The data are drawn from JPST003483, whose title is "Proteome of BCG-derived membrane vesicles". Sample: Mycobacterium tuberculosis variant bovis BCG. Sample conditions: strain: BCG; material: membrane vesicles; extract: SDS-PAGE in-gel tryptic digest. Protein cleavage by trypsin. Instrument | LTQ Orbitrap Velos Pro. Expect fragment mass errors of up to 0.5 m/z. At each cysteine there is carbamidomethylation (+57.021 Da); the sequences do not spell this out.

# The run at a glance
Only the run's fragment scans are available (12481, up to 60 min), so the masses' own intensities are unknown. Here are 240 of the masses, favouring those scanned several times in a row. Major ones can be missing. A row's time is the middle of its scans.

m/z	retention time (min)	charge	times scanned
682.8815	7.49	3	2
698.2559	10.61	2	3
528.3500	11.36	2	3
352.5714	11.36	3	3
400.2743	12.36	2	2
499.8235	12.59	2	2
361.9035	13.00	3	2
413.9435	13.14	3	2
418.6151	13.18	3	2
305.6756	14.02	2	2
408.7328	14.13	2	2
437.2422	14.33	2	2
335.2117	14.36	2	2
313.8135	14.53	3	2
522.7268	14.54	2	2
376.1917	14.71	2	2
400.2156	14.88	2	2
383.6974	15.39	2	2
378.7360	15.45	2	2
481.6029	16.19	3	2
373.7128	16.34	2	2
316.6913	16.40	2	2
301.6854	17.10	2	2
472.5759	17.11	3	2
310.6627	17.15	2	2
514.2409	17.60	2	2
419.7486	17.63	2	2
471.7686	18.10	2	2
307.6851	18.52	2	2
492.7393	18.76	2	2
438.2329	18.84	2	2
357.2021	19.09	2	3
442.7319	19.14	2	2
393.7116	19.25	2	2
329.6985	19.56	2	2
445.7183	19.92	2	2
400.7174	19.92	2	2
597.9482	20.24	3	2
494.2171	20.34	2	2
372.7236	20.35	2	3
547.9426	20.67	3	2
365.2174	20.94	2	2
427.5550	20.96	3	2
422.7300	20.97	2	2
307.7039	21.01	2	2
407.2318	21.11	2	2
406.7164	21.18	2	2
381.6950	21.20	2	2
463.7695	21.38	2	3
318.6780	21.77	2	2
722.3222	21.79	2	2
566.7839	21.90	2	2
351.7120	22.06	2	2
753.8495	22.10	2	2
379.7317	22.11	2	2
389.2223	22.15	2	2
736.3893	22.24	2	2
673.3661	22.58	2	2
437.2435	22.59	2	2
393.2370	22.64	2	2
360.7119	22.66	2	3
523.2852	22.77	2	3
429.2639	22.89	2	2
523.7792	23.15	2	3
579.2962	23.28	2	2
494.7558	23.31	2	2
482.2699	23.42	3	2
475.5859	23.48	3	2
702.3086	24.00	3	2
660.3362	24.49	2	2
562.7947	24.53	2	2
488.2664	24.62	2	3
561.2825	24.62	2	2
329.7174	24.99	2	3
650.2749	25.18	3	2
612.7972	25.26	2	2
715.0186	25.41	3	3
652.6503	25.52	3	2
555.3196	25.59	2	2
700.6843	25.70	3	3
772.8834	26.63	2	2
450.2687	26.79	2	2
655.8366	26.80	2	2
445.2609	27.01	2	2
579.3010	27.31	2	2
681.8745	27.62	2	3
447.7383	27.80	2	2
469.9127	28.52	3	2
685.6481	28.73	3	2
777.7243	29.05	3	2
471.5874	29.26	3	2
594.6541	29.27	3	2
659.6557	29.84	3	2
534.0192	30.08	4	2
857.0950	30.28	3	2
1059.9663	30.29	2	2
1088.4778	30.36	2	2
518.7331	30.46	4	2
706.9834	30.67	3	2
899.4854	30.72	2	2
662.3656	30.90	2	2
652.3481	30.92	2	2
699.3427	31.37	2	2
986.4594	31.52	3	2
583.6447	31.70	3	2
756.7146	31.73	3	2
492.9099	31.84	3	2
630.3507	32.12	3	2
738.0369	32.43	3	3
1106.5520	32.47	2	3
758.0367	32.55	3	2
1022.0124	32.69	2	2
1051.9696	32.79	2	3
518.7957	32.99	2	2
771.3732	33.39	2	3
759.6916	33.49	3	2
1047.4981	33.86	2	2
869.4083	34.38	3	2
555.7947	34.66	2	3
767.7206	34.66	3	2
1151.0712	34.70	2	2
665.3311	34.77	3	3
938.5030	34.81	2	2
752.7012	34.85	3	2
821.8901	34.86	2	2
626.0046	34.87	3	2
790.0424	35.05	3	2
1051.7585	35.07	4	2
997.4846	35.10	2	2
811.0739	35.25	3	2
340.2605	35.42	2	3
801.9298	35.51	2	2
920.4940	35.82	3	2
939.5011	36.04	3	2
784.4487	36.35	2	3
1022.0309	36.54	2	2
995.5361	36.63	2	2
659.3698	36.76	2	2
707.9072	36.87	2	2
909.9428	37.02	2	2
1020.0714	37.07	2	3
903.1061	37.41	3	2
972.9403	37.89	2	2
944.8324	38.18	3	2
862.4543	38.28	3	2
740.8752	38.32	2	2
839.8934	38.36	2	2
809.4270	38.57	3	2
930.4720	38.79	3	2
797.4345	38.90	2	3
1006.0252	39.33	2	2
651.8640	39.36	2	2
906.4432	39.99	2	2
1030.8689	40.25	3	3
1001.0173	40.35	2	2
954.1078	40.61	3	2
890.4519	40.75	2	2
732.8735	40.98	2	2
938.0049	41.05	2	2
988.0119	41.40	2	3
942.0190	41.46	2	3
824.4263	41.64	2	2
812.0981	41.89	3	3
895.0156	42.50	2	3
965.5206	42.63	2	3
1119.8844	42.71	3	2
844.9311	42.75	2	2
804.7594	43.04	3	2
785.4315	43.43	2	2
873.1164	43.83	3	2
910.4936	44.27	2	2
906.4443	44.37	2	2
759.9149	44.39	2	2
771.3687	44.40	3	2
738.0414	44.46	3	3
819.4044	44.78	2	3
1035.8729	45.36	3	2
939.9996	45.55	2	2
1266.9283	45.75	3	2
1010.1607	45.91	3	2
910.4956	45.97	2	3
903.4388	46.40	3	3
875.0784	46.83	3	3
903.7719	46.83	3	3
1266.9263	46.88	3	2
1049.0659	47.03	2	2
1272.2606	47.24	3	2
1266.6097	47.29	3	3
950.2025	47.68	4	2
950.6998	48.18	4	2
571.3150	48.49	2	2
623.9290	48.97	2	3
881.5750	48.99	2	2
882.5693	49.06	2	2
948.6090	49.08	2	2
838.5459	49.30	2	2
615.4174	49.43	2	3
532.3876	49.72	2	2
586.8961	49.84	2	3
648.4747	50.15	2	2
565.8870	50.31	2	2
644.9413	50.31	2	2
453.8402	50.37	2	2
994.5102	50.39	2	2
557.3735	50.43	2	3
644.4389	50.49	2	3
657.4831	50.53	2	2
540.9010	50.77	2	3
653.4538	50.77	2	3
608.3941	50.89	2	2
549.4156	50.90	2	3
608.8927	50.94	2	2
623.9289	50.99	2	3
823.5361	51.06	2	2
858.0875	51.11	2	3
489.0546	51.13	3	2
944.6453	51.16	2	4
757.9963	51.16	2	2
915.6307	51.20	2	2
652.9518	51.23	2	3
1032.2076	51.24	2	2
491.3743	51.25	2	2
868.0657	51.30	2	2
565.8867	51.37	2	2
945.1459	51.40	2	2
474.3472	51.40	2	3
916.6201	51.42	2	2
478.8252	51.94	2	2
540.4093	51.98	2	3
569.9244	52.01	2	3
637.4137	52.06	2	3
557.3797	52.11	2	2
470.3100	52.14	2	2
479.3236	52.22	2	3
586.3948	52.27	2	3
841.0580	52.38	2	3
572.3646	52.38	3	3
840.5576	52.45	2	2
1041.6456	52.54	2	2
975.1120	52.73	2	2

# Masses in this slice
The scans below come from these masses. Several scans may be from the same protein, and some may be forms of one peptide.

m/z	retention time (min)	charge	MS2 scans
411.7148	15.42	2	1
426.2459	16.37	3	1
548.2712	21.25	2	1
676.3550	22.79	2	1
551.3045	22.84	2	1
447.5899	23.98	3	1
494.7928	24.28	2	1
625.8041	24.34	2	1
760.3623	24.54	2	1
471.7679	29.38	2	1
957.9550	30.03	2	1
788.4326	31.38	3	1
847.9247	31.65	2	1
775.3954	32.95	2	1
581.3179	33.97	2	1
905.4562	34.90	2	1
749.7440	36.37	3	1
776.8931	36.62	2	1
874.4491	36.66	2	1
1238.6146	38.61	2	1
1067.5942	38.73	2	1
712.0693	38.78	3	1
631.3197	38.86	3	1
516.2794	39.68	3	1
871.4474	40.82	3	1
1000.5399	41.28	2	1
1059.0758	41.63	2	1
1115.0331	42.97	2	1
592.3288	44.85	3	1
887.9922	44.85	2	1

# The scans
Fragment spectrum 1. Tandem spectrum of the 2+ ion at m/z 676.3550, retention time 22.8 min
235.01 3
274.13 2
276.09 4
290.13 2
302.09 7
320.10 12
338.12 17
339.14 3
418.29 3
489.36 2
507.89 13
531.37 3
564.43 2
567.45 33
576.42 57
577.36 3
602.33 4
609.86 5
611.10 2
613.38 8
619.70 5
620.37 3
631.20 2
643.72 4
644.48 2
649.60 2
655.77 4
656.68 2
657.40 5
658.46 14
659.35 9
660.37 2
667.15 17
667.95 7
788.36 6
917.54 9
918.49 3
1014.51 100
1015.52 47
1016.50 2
Annotation:
y10 1014.51
y11^2+ 576.42
y10 isotope 1015.52
y11-18^2+ 567.45
b3 338.12
p-18^2+ 667.15
y10^2+ 507.89
b3-18 320.10
y9 917.54
y8 788.36
y12^2+ 619.70
y6 602.33
y4 418.29
y9 isotope 918.49
y5 531.37
Best candidate: LSHPEDAALATAR
Est. probability: 99%
Protein: Uncharacterized protein Rv1320c (Rv1320c, P9WQ29) (or a close relative)

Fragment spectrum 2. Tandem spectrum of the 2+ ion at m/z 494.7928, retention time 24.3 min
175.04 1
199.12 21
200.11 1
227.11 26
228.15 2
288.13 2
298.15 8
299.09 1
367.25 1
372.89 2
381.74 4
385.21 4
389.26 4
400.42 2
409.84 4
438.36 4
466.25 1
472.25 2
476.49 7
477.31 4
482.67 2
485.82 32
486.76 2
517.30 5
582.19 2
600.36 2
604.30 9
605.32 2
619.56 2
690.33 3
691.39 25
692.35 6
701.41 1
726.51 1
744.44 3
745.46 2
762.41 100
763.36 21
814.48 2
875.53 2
Annotation:
y7 762.41
p-18^2+ 485.82
b2 227.11
y6 691.39
a2 199.12
y7 isotope 763.36
y5 604.30
b3 298.15
y6 isotope 692.35
y4 517.30
y8^2+ 438.36
y3 389.26
y7^2+ 381.74
b4 385.21
y7-18 744.44
b5 472.25
b6 600.36
y5 isotope 605.32
b8 814.48
b7 701.41
Best candidate: LLASSQTLR
Est. probability: 99%
Protein: Uncharacterized protein Rv1320c (Rv1320c, P9WQ29) (or a close relative)

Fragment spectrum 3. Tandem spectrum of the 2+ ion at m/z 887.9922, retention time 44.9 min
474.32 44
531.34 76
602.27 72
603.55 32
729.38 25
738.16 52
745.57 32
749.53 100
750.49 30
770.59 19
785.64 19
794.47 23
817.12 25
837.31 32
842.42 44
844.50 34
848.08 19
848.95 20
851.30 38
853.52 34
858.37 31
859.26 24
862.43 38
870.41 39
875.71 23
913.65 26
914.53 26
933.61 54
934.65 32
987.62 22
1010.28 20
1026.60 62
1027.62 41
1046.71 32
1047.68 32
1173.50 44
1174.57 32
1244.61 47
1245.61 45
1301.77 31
Annotation:
y7 749.53
y5 531.34
y6 602.27
b10 1026.60
y9 933.61
b12 1244.61
b12 isotope 1245.61
b11 1173.50
b8 842.42
y4 474.32
b10 isotope 1027.62
y8 862.43
y9 isotope 934.65
y10 1046.71
b11 isotope 1174.57
b13 1301.77
y7 isotope 750.49
b9 913.65
b7 729.38
Best candidate: ASQEAELLALFAGSVLR
Est. probability: 90%
Protein: Sensor protein KdpD (kdpD, P9WGL3)

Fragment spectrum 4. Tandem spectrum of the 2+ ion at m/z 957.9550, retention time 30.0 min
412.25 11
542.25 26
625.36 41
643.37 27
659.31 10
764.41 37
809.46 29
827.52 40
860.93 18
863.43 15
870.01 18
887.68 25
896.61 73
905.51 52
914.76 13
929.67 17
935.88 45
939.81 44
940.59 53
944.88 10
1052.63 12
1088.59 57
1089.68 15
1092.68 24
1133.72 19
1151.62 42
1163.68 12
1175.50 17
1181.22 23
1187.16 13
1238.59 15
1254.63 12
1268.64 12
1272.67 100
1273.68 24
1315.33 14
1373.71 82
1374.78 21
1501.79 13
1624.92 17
Annotation:
y15 1272.67
y16 1373.71
a10 896.61
y13 1088.59
b13 1151.62
b7-18 625.36
b9 827.52
y9 764.41
b9-18 809.46
b7 643.37
b6 542.25
y15 isotope 1273.68
y16 isotope 1374.78
b13-18 1133.72
b18 1624.92
y14 1175.50
y13 isotope 1089.68
y10 863.43
b14 1238.59
y17 1501.79
b12 1052.63
y15-18 1254.63
y8-18 659.31
Best candidate: GADGLQTPSPGAVSGSLEGGAS
Est. probability: 90%
Protein: NADH-quinone oxidoreductase subunit J (nuoJ, A0A2I7WBQ9)

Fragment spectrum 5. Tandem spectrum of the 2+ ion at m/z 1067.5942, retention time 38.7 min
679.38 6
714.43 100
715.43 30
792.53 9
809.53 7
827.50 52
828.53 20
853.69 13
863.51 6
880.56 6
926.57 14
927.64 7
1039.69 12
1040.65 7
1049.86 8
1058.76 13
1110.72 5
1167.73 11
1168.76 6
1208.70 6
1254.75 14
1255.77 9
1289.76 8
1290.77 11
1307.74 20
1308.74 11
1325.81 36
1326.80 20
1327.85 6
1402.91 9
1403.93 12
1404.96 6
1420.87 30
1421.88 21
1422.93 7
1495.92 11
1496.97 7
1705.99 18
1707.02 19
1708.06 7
Annotation:
y6 714.43
y7 827.50
y13 1325.81
y6 isotope 715.43
b15 1420.87
b14 1307.74
y7 isotope 828.53
y13 isotope 1326.80
y17 isotope 1707.02
y17 1705.99
y8 926.57
y12 1254.75
y17^2+ 853.69
p-18^2+ 1058.76
y9 1039.69
b15-17 1403.93
b14-17 1290.77
y11 1167.73
y15 1495.92
y12 isotope 1255.77
b15-18 1402.91
b8-17 792.53
b14-18 1289.76
y8 isotope 927.64
y9 isotope 1040.65
y15 isotope 1496.97
b13 1208.70
b7-17 679.38
y11 isotope 1168.76
b15-17 isotope 1404.96
b9-17 863.51
b9 880.56
y10 1110.72
Best candidate: QTAQPLGIASGALVIPELAER
Est. probability: 99%
Protein: Uncharacterized MFS-type transporter Rv2994 (Rv2994, P9WJW7) (or a close relative)

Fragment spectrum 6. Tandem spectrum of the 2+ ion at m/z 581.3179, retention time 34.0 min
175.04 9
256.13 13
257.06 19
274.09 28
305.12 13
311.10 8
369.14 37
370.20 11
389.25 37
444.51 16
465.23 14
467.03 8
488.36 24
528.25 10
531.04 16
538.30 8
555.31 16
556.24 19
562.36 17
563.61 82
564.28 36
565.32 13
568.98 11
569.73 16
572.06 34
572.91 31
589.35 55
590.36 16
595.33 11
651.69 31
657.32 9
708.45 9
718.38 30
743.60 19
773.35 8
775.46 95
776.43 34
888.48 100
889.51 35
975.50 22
Annotation:
y8 888.48
y7 775.46
y5 589.35
y3 389.25
b3-18 369.14
y8 isotope 889.51
p-18^2+ 572.06
y7 isotope 776.43
y6 718.38
b2 274.09
y4 488.36
y9 975.50
b2-17 257.06
b5-18 555.31
y5 isotope 590.36
b2-18 256.13
b3-18 isotope 370.20
y1 175.04
b7 773.35
Best candidate: WSLGETVTLR
Est. probability: 99%
Protein: Uncharacterized protein Rv1320c (Rv1320c, P9WQ29) (or a close relative)

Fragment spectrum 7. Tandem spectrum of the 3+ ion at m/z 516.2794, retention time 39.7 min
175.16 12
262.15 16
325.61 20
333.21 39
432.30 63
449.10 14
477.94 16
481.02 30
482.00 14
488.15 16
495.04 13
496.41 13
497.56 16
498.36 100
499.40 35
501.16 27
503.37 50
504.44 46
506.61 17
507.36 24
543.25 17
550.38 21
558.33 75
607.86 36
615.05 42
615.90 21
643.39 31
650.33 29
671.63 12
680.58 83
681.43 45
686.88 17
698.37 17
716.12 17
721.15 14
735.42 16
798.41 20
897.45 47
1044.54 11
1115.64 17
Annotation:
b10^2+ 558.33
y4 432.30
y5 503.37
b8 897.45
y3 333.21
b11^2+ 607.86
b12^2+ 643.39
y6 650.33
b7 798.41
y6^2+ 325.61
b10 1115.64
b13^2+ 686.88
y2 262.15
y9^2+ 488.15
b8^2+ 449.10
y1 175.16
b9 1044.54
Best candidate: VPFLDPEVFAVASR
Est. probability: 99%
Protein: Putative asparagine synthetase [glutamine-hydrolyzing] (asnB, P9WN33)

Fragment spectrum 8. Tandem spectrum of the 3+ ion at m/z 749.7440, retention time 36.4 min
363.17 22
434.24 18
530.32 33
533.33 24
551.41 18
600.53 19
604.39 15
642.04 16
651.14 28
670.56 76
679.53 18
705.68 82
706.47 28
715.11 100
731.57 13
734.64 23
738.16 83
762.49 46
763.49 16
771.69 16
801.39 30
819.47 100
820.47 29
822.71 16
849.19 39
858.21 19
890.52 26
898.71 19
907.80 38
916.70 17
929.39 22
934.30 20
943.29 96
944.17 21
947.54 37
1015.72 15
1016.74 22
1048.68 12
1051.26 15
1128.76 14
Annotation:
b14^2+ 715.11
y9 819.47
b20^2+ 943.29
b13-18^2+ 670.56
y8 762.49
b18-18^2+ 849.19
b19^2+ 907.80
y11 947.54
b5 530.32
y9 isotope 820.47
b12^2+ 651.14
y10 890.52
y5 533.33
b15-18^2+ 734.64
y3 363.17
b20-18^2+ 934.30
b11^2+ 600.53
b18^2+ 858.21
b19-18^2+ 898.71
b13^2+ 679.53
y4 434.24
y13-18^2+ 551.41
b17^2+ 822.71
b12-18^2+ 642.04
y8 isotope 763.49
b9 1015.72
b22^2+ 1051.26
y6 604.39
b10 1128.76
y12 1048.68
Best candidate: DPFGIKPLFIATGAGGTAVASEK
Est. probability: 99%
Protein: Putative asparagine synthetase [glutamine-hydrolyzing] (asnB, P9WN33)

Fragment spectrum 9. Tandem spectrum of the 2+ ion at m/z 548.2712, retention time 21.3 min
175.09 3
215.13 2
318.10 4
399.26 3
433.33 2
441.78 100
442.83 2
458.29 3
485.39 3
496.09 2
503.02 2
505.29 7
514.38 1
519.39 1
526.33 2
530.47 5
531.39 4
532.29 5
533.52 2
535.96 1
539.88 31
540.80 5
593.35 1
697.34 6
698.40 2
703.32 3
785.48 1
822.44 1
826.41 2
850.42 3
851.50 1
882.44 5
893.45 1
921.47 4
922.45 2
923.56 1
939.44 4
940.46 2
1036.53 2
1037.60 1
Annotation:
y6 697.34
y8 939.44
b6 703.32
b3 399.26
a4 458.29
b7 850.42
y1 175.09
y6 isotope 698.40
y8 isotope 940.46
b7 isotope 851.50
Best candidate: RLESGCFAR
Est. probability: 99%
Protein: Putative asparagine synthetase [glutamine-hydrolyzing] (asnB, P9WN33)

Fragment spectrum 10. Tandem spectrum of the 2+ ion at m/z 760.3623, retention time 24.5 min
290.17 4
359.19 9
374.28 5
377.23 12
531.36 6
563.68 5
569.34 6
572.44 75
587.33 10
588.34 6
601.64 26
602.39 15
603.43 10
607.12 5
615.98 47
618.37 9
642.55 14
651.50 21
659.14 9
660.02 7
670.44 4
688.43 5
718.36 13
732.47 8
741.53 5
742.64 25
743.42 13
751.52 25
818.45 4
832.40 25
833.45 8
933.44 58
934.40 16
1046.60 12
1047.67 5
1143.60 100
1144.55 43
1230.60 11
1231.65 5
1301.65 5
Annotation:
y10 1143.60
y10^2+ 572.44
y8 933.44
y11^2+ 615.98
y10 isotope 1144.55
p-18^2+ 751.52
y7 832.40
y12^2+ 651.50
y8 isotope 934.40
y12-18^2+ 642.55
y6 718.36
b4 377.23
y9 1046.60
y11 1230.60
b6 587.33
b4-18 359.19
y7 isotope 833.45
b6-18 569.34
y3 374.28
y11 isotope 1231.65
y12 1301.65
b7 688.43
y9 isotope 1047.67
b3 290.17
b7-18 670.44
Best candidate: FAASPITNDNDQAR
Est. probability: 99%
Protein: Putative asparagine synthetase [glutamine-hydrolyzing] (asnB, P9WN33)

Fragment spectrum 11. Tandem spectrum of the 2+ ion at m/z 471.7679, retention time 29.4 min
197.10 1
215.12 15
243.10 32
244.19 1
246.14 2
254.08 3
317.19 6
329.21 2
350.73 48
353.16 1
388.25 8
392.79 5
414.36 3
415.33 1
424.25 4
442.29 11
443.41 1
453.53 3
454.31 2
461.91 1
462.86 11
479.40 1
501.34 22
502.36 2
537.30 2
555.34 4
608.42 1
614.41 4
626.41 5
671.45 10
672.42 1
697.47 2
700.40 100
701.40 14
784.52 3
Annotation:
y7 700.40
y7^2+ 350.73
b2 243.10
a2 215.12
y7 isotope 701.40
p-18^2+ 462.86
y4 388.25
y3 317.19
b6 626.41
b5 555.34
b5-18 537.30
y2 246.14
b7 697.47
Best candidate: LQ[Deamidated]LAQAAAR
Est. probability: 90%
Protein: HTH-type transcriptional regulator (nreC_1, A0A045IP54)

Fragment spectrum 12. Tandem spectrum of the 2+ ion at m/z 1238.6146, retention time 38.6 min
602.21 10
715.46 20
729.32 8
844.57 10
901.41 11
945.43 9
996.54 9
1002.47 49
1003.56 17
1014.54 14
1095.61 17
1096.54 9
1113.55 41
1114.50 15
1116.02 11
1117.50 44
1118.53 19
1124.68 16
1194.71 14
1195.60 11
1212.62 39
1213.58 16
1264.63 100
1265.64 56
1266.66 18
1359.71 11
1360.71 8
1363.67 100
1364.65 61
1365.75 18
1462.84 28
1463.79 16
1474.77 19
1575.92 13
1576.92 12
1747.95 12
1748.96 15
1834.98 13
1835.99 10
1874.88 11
Annotation:
y12 1363.67
y11 1264.63
y12 isotope 1364.65
y11 isotope 1265.64
y9 1002.47
y10 1117.50
b11 1113.55
b12 1212.62
y13 1462.84
y6 715.46
b14 1474.77
y10 isotope 1118.53
b11-18 1095.61
y9 isotope 1003.56
b12 isotope 1213.58
y21^2+ 1124.68
y13 isotope 1463.79
b11 isotope 1114.50
y16 isotope 1748.96
b12-18 1194.71
b10 1014.54
y14 1575.92
y17 1834.98
y16 1747.95
y14 isotope 1576.92
b13 1359.71
b9 901.41
b18 1874.88
y7 844.57
y17 isotope 1835.99
y5 602.21
b10-18 996.54
y8 945.43
b7 729.32
b13 isotope 1360.71
Best candidate: VEQGDLSGDLVVFDGTELGELQR
Est. probability: 99%
Protein: Uncharacterized protein Rv1320c (Rv1320c, P9WQ29) (or a close relative)

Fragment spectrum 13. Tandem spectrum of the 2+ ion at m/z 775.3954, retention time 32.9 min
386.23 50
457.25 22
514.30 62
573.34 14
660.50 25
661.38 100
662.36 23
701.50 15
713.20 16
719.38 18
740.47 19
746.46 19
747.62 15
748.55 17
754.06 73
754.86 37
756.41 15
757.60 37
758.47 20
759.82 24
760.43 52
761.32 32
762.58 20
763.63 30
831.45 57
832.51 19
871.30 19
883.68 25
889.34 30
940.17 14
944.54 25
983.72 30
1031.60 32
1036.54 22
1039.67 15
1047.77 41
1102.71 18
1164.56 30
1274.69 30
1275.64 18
Annotation:
y6 661.38
y5 514.30
y8 831.45
y7 760.43
y3 386.23
y7 isotope 761.32
y10 1031.60
b12 1164.56
y13 1274.69
b9 889.34
y9 944.54
y6 isotope 662.36
b10 1036.54
y4 457.25
y8 isotope 832.51
b7 719.38
y11 1102.71
y13 isotope 1275.64
Best candidate: FQGDASLAVFGAPNR
Est. probability: 99%
Protein: Uncharacterized protein Rv1320c (Rv1320c, P9WQ29) (or a close relative)

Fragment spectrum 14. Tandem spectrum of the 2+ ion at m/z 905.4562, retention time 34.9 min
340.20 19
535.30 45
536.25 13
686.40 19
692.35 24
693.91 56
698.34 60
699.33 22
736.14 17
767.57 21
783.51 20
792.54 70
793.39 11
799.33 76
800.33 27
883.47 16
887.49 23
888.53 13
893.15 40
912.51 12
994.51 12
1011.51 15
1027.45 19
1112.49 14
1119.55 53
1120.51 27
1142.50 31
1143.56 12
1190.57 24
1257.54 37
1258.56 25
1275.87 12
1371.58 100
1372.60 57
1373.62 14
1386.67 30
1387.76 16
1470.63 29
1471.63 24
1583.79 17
Annotation:
y11 1371.58
y6 799.33
y13^2+ 792.54
y5 698.34
y11 isotope 1372.60
y4 535.30
y10 1257.54
y9 1142.50
y12 1470.63
y6 isotope 800.33
y10 isotope 1258.56
y12 isotope 1471.63
y5 isotope 699.33
b7 783.51
y8 1027.45
y11^2+ 686.40
b3 340.20
y12^2+ 736.14
y13 1583.79
b9 1011.51
b10 1112.49
y7 912.51
b9-17 994.51
y9 isotope 1143.56
Best candidate: LILVNDDDLTYCSLR
Est. probability: 99%
Protein: Aminopeptidase N (pepN, A0A045JNU4)

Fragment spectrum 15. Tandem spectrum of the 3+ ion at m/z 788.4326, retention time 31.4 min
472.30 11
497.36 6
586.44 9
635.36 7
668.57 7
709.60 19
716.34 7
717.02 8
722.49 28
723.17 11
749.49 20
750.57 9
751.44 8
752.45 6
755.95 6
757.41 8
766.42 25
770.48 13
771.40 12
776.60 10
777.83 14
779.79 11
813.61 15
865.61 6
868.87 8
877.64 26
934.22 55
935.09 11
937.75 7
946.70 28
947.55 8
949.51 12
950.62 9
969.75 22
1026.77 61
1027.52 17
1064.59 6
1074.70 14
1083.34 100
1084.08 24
Annotation:
y21^2+ 1083.34
y20^2+ 1026.77
y18^2+ 934.22
b19^2+ or b9 946.70
y17^2+ 877.64
y19^2+ 969.75
y6 749.49
y14^2+ 709.60
y16^2+ 813.61
y15^2+ 777.83
y8 949.51
y4 472.30
y6 isotope 750.57
y8 isotope 950.62
y5 635.36
b19-18^2+ 937.75
b5 497.36
Best candidate: VVLNAIQAHPGVGSASLNYPLSR
Est. probability: 99%
Protein: Probable cation-transporting ATPase I (ctpH, A0A045HTY2)

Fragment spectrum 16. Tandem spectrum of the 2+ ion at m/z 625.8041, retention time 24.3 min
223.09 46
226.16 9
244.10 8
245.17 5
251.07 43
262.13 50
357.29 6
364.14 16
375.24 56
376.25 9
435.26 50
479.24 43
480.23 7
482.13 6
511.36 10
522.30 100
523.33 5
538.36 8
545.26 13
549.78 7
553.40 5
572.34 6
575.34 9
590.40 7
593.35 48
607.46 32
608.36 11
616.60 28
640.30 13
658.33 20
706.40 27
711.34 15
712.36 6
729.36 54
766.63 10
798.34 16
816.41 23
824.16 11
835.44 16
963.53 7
Annotation:
y4 522.30
b7 729.36
y3 435.26
y5 593.35
y6 706.40
b8 816.41
b6 658.33
b8-18 798.34
y7 835.44
b7-18 711.34
b6-18 640.30
b5 545.26
y5-18 575.34
y8 963.53
y10^2+ 590.40
y8^2+ 482.13
y4 isotope 523.33
Best candidate: ASEQELASPYR
Est. probability: 99%
Protein: Uncharacterized MFS-type transporter Rv2994 (Rv2994, P9WJW7) (or a close relative)

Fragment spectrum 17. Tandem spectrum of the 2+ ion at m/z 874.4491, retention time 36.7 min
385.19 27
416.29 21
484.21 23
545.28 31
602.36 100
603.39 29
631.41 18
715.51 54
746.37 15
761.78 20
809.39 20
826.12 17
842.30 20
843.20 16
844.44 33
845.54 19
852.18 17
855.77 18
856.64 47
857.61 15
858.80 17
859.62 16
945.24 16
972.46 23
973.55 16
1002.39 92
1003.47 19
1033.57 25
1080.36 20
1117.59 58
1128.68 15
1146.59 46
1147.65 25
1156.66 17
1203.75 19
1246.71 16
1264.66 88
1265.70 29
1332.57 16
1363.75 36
Against scan 12, this peptide measures about 728.33 Da lighter. Shared peaks include scan 12's y5, y6, y7, y9, y10, y11 and y12. Shifted by that mass: that scan's b11 to 385.19 (b4 here), b12 to 484.21 (b5 here), b13 to 631.41 (b6 here), b14 to 746.37 (b7 here), b18 to 1146.59 (b11 here).
Annotation:
y5 602.36
y9 1002.39
y11 1264.66
y10 1117.59
y6 715.51
b11 1146.59
y12 1363.75
y7 844.44
y4 545.28
y11 isotope 1265.70
b4 385.19
b11 isotope 1147.65
b10 1033.57
b5 484.21
y3 416.29
y9 isotope 1003.47
b12 1203.75
y7 isotope 845.54
b6 631.41
b13 1332.57
y11-18 1246.71
b7 746.37
b11-18 1128.68
Best candidate: GDLVVFDGTELGELQR
Est. probability: 99%
Protein: Uncharacterized protein Rv1320c (Rv1320c, P9WQ29) (or a close relative)

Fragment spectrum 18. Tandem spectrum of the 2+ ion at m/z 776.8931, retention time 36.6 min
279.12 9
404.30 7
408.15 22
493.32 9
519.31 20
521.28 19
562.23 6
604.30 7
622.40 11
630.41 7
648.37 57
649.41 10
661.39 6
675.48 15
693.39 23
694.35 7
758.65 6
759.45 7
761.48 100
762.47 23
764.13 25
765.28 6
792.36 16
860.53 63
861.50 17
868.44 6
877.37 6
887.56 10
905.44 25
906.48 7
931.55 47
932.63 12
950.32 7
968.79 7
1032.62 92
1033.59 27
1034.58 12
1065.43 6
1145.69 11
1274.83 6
Annotation:
y7 761.48
y10 1032.62
y8 860.53
y6 648.37
y9 931.55
y10 isotope 1033.59
b8 905.44
y7 isotope 762.47
b6 693.39
b3 408.15
y5 519.31
b4 521.28
y8 isotope 861.50
b7 792.36
b6-18 675.48
y9 isotope 932.63
b9 1034.58
y11 1145.69
b5 622.40
y6 isotope 649.41
b8-18 887.56
b2 279.12
a4 493.32
b6 isotope 694.35
y4 404.30
b5-18 604.30
y6-18 630.41
b8 isotope 906.48
y12 1274.83
Best candidate: YDEITAVLEDSVAK
Est. probability: 99%
Protein: Putative asparagine synthetase [glutamine-hydrolyzing] (asnB, P9WN33)

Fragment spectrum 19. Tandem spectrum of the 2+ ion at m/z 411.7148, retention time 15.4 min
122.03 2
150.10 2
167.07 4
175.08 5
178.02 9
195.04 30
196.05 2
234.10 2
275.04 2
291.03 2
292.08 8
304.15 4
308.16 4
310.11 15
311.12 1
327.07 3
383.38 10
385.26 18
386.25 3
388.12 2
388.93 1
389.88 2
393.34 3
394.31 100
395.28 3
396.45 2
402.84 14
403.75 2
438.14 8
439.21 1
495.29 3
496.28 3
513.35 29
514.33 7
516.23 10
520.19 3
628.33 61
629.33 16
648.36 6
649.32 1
Annotation:
y5 628.33
b2 195.04
y4 513.35
y3 385.26
y5 isotope 629.33
b3 310.11
p-18^2+ 402.84
y6^2+ 383.38
b2-17 178.02
b3-18 292.08
b4 438.14
y4 isotope 514.33
b6 648.36
y1 175.08
a2 167.07
y3 isotope 386.25
y4-18 495.29
b4 isotope 439.21
b6 isotope 649.32
Best candidate: GHDQPIR
Est. probability: 99%
Protein: Uncharacterized protein Rv1320c (Rv1320c, P9WQ29) (or a close relative)

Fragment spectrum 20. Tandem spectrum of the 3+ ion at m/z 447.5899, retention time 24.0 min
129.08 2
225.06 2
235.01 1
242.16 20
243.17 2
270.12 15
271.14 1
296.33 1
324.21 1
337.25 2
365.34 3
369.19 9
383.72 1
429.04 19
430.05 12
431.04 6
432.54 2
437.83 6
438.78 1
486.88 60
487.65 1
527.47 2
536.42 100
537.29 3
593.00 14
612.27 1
Annotation:
y10^2+ 536.42
y9^2+ 486.88
a2 or b4^2+ 242.16
b2 270.12
y11^2+ 593.00
b3 369.19
y6^2+ 337.25
Best candidate: RLVLEGQAAVQ[Deamidated]R
Est. probability: 35%
Also possible: RLVLEGQ[Deamidated]AAVQR (25%)
Protein: Aminopeptidase N (pepN, A0A045JNU4), if the peptide is right

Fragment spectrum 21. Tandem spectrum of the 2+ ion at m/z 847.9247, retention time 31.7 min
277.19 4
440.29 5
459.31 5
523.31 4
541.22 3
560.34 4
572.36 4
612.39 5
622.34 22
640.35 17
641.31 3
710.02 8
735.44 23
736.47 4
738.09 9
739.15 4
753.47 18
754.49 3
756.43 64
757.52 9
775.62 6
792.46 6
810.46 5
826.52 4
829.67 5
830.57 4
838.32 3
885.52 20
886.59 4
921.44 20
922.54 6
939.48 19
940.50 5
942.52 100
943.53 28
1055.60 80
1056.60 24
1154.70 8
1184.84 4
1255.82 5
Annotation:
y9 942.52
y10 1055.60
y7 756.43
y9 isotope 943.53
y10 isotope 1056.60
b6-18 735.44
b5-18 622.34
y8 885.52
b8-18 921.44
b8 939.48
b6 753.47
b5 640.35
y7 isotope 757.52
y13^2+ 710.02
y11 1154.70
b7-18 792.46
b8-18 isotope 922.54
b3 440.29
b8 isotope 940.50
b7 810.46
y12 1255.82
a5 612.39
b4-18 523.31
b6-18 isotope 736.47
y8 isotope 886.59
b2 277.19
y5 560.34
b6 isotope 754.49
b4 541.22
Best candidate: FEYTVIGEPVNEAAR
Est. probability: 99%
Protein: Uncharacterized protein Rv1320c (Rv1320c, P9WQ29) (or a close relative)

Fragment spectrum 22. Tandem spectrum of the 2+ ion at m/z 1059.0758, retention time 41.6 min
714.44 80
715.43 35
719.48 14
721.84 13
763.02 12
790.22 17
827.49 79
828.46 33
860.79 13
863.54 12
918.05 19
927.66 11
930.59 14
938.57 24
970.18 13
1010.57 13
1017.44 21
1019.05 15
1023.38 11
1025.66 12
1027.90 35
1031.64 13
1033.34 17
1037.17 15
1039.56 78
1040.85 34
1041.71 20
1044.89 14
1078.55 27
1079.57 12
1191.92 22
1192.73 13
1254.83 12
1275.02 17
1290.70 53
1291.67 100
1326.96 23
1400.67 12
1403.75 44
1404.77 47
Compared with scan 5, the neutral mass is about 17.04 Da lighter. Recurring here: that scan's y6, y7, y9 and y12. Shifted by that mass: scan 5's b9 to 863.54, b14 to 1290.70, b15 to 1403.75.
Annotation:
y6 714.44
y7 827.49
y9 1039.56
b14 1290.70
b15 isotope 1404.77
b15 1403.75
y6 isotope 715.43
y7 isotope 828.46
b12 1078.55
y12 1254.83
b12 isotope 1079.57
b9 863.54
Best candidate: [Gln->pyro-Glu]-QTAQPLGIASGALVIPELAER
Est. probability: 90%
Protein: Uncharacterized MFS-type transporter Rv2994 (Rv2994, P9WJW7) (or a close relative)

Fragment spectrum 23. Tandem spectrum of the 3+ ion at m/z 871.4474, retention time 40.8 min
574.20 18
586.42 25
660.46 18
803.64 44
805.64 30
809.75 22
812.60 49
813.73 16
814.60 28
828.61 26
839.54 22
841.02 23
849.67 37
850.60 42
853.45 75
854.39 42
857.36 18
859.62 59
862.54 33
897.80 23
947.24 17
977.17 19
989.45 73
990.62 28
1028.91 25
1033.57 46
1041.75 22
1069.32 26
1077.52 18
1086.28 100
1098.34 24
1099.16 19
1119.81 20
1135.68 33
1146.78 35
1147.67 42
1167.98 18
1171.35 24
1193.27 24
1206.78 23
Annotation:
y21^2+ 1086.28
y9 989.45
b17^2+ 812.60
b21^2+ 1033.57
b17-18^2+ 803.64
y22^2+ 1135.68
y16^2+ 805.64
y9 isotope 990.62
y25^3+ 828.61
b22^2+ 1069.32
y20^2+ 1028.91
y23^2+ 1171.35
y18^2+ 897.80
y24^2+ 1206.78
y17^2+ 841.02
b23^2+ 1119.81
b20^2+ 977.17
y6 660.46
y8-17 857.36
y19^2+ 947.24
Best candidate: EAAAVDYVLAHAGAGNIDDVLATIDK
Est. probability: 99%
Protein: Probable O-methyltransferase Rv1703c (Rv1703c, L0TAD5)

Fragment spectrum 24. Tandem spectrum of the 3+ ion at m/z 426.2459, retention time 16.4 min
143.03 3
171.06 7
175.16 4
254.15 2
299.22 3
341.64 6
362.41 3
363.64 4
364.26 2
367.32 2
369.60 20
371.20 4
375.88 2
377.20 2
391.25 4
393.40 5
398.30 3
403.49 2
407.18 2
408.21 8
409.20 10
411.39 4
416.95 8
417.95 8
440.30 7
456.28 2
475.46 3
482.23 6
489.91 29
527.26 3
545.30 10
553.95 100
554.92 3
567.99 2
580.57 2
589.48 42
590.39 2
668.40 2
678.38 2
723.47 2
Annotation:
y10^2+ 553.95
y11^2+ 589.48
y9^2+ 489.91
y10^3+ 369.60
y10-17^2+ or y10-18^2+ 545.30
b2 171.06
b8^2+ 411.39
y1 175.16
a2 143.03
b4 398.30
y5 527.26
b3 299.22
y4 456.28
y7 723.47
Best candidate: VAQVRPVAGHSR
Est. probability: 99%
Protein: Probable cation-transporting ATPase I (ctpH, A0A045HTY2)

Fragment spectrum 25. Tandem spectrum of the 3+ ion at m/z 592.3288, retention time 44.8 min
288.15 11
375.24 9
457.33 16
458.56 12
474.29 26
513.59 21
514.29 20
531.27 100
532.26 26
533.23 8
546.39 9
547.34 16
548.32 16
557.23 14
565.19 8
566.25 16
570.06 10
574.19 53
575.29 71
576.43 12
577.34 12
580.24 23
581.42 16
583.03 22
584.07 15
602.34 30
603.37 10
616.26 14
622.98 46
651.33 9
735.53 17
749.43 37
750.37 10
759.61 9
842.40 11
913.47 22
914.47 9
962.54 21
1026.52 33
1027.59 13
The same neutral mass as scan 3, at another charge and at about the same time. The peaks in common include that scan's b8, b9, b10, y4, y5, y6 and y7.
Annotation:
y5 531.27
b12^2+ 622.98
y7 749.43
b10 1026.52
y6 602.34
y5 isotope 532.26
y4 474.29
y11^2+ 580.24
b9 913.47
b15-18^2+ 735.53
b9^2+ or y4-17 457.33
b6 616.26
b10 isotope 1027.59
y2 288.15
b8 842.40
y6 isotope 603.37
y7 isotope 750.37
b13^2+ 651.33
y7^2+ 375.24
b9 isotope 914.47
Best candidate: ASQEAELLALFAGSVLR
Est. probability: 99%
Protein: Sensor protein KdpD (kdpD, P9WGL3)

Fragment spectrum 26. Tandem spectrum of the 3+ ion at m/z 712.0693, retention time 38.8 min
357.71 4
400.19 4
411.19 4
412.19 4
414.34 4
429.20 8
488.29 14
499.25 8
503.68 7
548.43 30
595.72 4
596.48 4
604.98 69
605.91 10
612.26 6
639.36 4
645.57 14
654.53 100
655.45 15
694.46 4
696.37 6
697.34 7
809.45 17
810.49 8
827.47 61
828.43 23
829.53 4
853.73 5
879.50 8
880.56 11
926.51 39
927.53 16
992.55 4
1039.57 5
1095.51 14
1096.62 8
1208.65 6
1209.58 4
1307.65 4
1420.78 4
The same neutral mass as scan 5, at another charge and at about the same time. Shared peaks include that scan's b13, b14, b15, y7, y8, y9 and y17^2+.
Annotation:
b14^2+ 654.53
b13^2+ 604.98
y7 827.47
y8 926.51
b12^2+ 548.43
y7 isotope 828.43
b8 809.45
y8 isotope 927.53
b14-18^2+ 645.57
b12 1095.51
y4 488.29
b9 or b18^2+ 880.56
b4 429.20
b12 isotope 1096.62
b11-18^2+ 503.68
y6-17 697.34
b13 1208.65
y9 1039.57
y17^2+ 853.73
b14 1307.65
y6^2+ 357.71
b15 1420.78
b13 isotope 1209.58
b6 639.36
b4-18 411.19
y7^2+ 414.34
Best candidate: QTAQPLGIASGALVIPELAER
Est. probability: 99%
Protein: Uncharacterized MFS-type transporter Rv2994 (Rv2994, P9WJW7) (or a close relative)

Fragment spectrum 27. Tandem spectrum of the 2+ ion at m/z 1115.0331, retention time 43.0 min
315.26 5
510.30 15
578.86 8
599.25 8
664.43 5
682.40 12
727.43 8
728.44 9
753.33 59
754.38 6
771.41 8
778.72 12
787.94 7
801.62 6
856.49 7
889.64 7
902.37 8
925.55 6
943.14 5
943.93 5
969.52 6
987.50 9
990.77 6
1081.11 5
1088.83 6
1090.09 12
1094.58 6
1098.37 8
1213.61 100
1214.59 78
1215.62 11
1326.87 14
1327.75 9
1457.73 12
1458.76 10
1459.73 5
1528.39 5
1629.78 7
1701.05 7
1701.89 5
Annotation:
y10 1214.59
b8-18 753.33
b5-18 510.30
b7-18 682.40
y10 isotope 1215.62
a10 987.50
y6 728.44
b9 902.37
b8 771.41
b6 599.25
b11-18 1094.58
y11^2+ 664.43
Best candidate: [Gln->pyro-Glu]-QMVSVATAMIPFLEHDDADR
Est. probability: 75%
Protein: DNA-directed RNA polymerase subunit beta (rpoB, P9WGY9) (or a close relative), if the peptide is right

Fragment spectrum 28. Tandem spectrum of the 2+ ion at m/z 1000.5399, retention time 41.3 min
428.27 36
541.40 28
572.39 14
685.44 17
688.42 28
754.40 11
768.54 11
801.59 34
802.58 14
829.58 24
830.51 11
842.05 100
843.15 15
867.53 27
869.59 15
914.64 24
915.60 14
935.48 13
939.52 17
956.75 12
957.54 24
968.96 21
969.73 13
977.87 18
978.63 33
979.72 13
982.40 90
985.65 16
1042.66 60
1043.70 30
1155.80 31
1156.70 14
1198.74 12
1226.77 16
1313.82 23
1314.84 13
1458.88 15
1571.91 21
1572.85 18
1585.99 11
Annotation:
y10 1042.66
y4 428.27
y7 801.59
y11 1155.80
y10 isotope 1043.70
y5 541.40
y6 688.42
b11 957.54
y8 914.64
y13 1313.82
b17 1571.91
b17 isotope 1572.85
b11-18 939.52
y12 1226.77
y9 985.65
b16 1458.88
y7 isotope 802.58
y8 isotope 915.60
y11 isotope 1156.70
y13 isotope 1314.84
b14 1198.74
y17 1585.99
Best candidate: GNEISGGASALGALLM[Oxidation]LPGVR isolated at M+1
Est. probability: 99%
Protein: Probable cation-transporting ATPase I (ctpH, A0A045HTY2)

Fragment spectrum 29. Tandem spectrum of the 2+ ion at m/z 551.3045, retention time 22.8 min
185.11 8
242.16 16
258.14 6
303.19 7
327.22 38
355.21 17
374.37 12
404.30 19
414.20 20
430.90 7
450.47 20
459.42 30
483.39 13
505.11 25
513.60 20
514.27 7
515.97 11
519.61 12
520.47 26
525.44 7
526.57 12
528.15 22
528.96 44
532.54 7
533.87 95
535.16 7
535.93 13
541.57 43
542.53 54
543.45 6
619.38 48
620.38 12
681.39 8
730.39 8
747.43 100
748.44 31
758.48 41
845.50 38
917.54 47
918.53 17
Annotation:
y6 747.43
p-18^2+ 542.53
y5 619.38
y8 917.54
y6 isotope 748.44
y8^2+ 459.42
y8-18^2+ 450.47
y3 404.30
b4 355.21
y8 isotope 918.53
b3 242.16
b5 483.39
y6^2+ 374.37
y5 isotope 620.38
y9^2+ 515.97
b7-17 681.39
y6-17 730.39
b2 185.11
y7^2+ 430.90
y2 303.19
Best candidate: ALGIQNTTQR
Est. probability: 99%
Protein: Uncharacterized MFS-type transporter Rv2994 (Rv2994, P9WJW7) (or a close relative)

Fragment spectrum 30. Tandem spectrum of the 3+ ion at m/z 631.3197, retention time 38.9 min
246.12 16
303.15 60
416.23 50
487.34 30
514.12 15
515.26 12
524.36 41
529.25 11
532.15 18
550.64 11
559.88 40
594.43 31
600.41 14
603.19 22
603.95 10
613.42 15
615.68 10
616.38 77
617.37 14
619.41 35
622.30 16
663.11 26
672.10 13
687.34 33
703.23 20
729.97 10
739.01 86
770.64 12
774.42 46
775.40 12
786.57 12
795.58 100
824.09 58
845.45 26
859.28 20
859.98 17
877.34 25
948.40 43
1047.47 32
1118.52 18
Annotation:
b16^2+ 795.58
b15^2+ 739.01
y6 616.38
y3 303.15
b17^2+ 824.09
y4 416.23
y8 774.42
b9 948.40
b10^2+ 524.36
b11^2+ 559.88
y7 687.34
b10 1047.47
b12-18^2+ 594.43
y5 487.34
y9 845.45
b8 877.34
b12^2+ 603.19
b14^2+ 703.23
b8-18 or b18^2+ 859.28
b5-18 532.15
b11 1118.52
y2 246.12
y6 isotope 617.37
y14^2+ 672.10
y8 isotope 775.40
b16-18^2+ 786.57
y13^2+ 615.68
b15-18^2+ 729.97
Best candidate: EGFSEIDVAVASAEAIGAR
Est. probability: 99%
Protein: Putative asparagine synthetase [glutamine-hydrolyzing] (asnB, P9WN33)

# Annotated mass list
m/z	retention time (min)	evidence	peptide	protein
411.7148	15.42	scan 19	GHDQPIR	Rv1320c (or a close relative)
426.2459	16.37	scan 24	VAQVRPVAGHSR	ctpH
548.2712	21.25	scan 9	RLESGCFAR	asnB
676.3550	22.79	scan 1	LSHPEDAALATAR	Rv1320c (or a close relative)
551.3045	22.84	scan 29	ALGIQNTTQR	Rv2994 (or a close relative)
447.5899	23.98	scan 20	RLVLEGQAAVQ[Deamidated]R (only a guess)	pepN, if the peptide is right
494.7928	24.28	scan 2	LLASSQTLR	Rv1320c (or a close relative)
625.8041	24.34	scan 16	ASEQELASPYR	Rv2994 (or a close relative)
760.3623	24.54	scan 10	FAASPITNDNDQAR	asnB
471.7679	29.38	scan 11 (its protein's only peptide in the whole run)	LQ[Deamidated]LAQAAAR	HTH-type transcriptional regulator (A0A045IP54) (rests on one peptide)
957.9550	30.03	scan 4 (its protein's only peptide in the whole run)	GADGLQTPSPGAVSGSLEGGAS	nuoJ (rests on one peptide)
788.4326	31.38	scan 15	VVLNAIQAHPGVGSASLNYPLSR	ctpH
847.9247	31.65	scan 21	FEYTVIGEPVNEAAR	Rv1320c (or a close relative)
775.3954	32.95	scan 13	FQGDASLAVFGAPNR	Rv1320c (or a close relative)
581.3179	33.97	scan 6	WSLGETVTLR	Rv1320c (or a close relative)
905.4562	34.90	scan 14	LILVNDDDLTYCSLR	pepN
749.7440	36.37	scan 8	DPFGIKPLFIATGAGGTAVASEK	asnB
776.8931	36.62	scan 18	YDEITAVLEDSVAK	asnB
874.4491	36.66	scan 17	GDLVVFDGTELGELQR	Rv1320c (or a close relative)
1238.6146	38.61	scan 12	VEQGDLSGDLVVFDGTELGELQR	Rv1320c (or a close relative)
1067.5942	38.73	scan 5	QTAQPLGIASGALVIPELAER	Rv2994 (or a close relative)
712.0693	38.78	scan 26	QTAQPLGIASGALVIPELAER	Rv2994 (or a close relative)
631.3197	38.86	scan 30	EGFSEIDVAVASAEAIGAR	asnB
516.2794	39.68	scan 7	VPFLDPEVFAVASR	asnB
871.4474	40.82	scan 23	EAAAVDYVLAHAGAGNIDDVLATIDK	Rv1703c
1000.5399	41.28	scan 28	GNEISGGASALGALLM[Oxidation]LPGVR isolated at M+1	ctpH
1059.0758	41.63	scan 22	[Gln->pyro-Glu]-QTAQPLGIASGALVIPELAER	Rv2994 (or a close relative)
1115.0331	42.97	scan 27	[Gln->pyro-Glu]-QMVSVATAMIPFLEHDDADR (uncertain)	rpoB (or a close relative), if the peptide is right
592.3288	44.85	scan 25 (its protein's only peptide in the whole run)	ASQEAELLALFAGSVLR	kdpD (rests on one peptide)
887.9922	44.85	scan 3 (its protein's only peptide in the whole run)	ASQEAELLALFAGSVLR	kdpD (rests on one peptide)

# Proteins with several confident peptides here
- Scans 1, 2, 6, 12, 13, 17, 19 and 21: 8 peptides of Uncharacterized protein Rv1320c (Rv1320c, P9WQ29). These scans cover residues 293-315, 407-434, 469-483, 495-503 and 513-529 of its 567 residues. Each could also come from a close relative.
- Scans 5, 16, 22, 26 and 29: 3 peptides of Uncharacterized MFS-type transporter Rv2994 (Rv2994, P9WJW7). These scans cover residues 143-163, 198-208 and 340-349 of its 445 residues. Each could also come from a close relative.
- Scans 7, 8, 9, 10, 18 and 30: 6 peptides of Putative asparagine synthetase [glutamine-hydrolyzing] (asnB, P9WN33). These scans cover residues 155-177, 219-227, 245-272, 314-332 and 519-532 of its 652 residues.
- Scans 15, 24 and 28: 3 peptides of Probable cation-transporting ATPase I (ctpH, A0A045HTY2). These scans cover residues 92-114, 569-589 and 977-988 of its 1539 residues.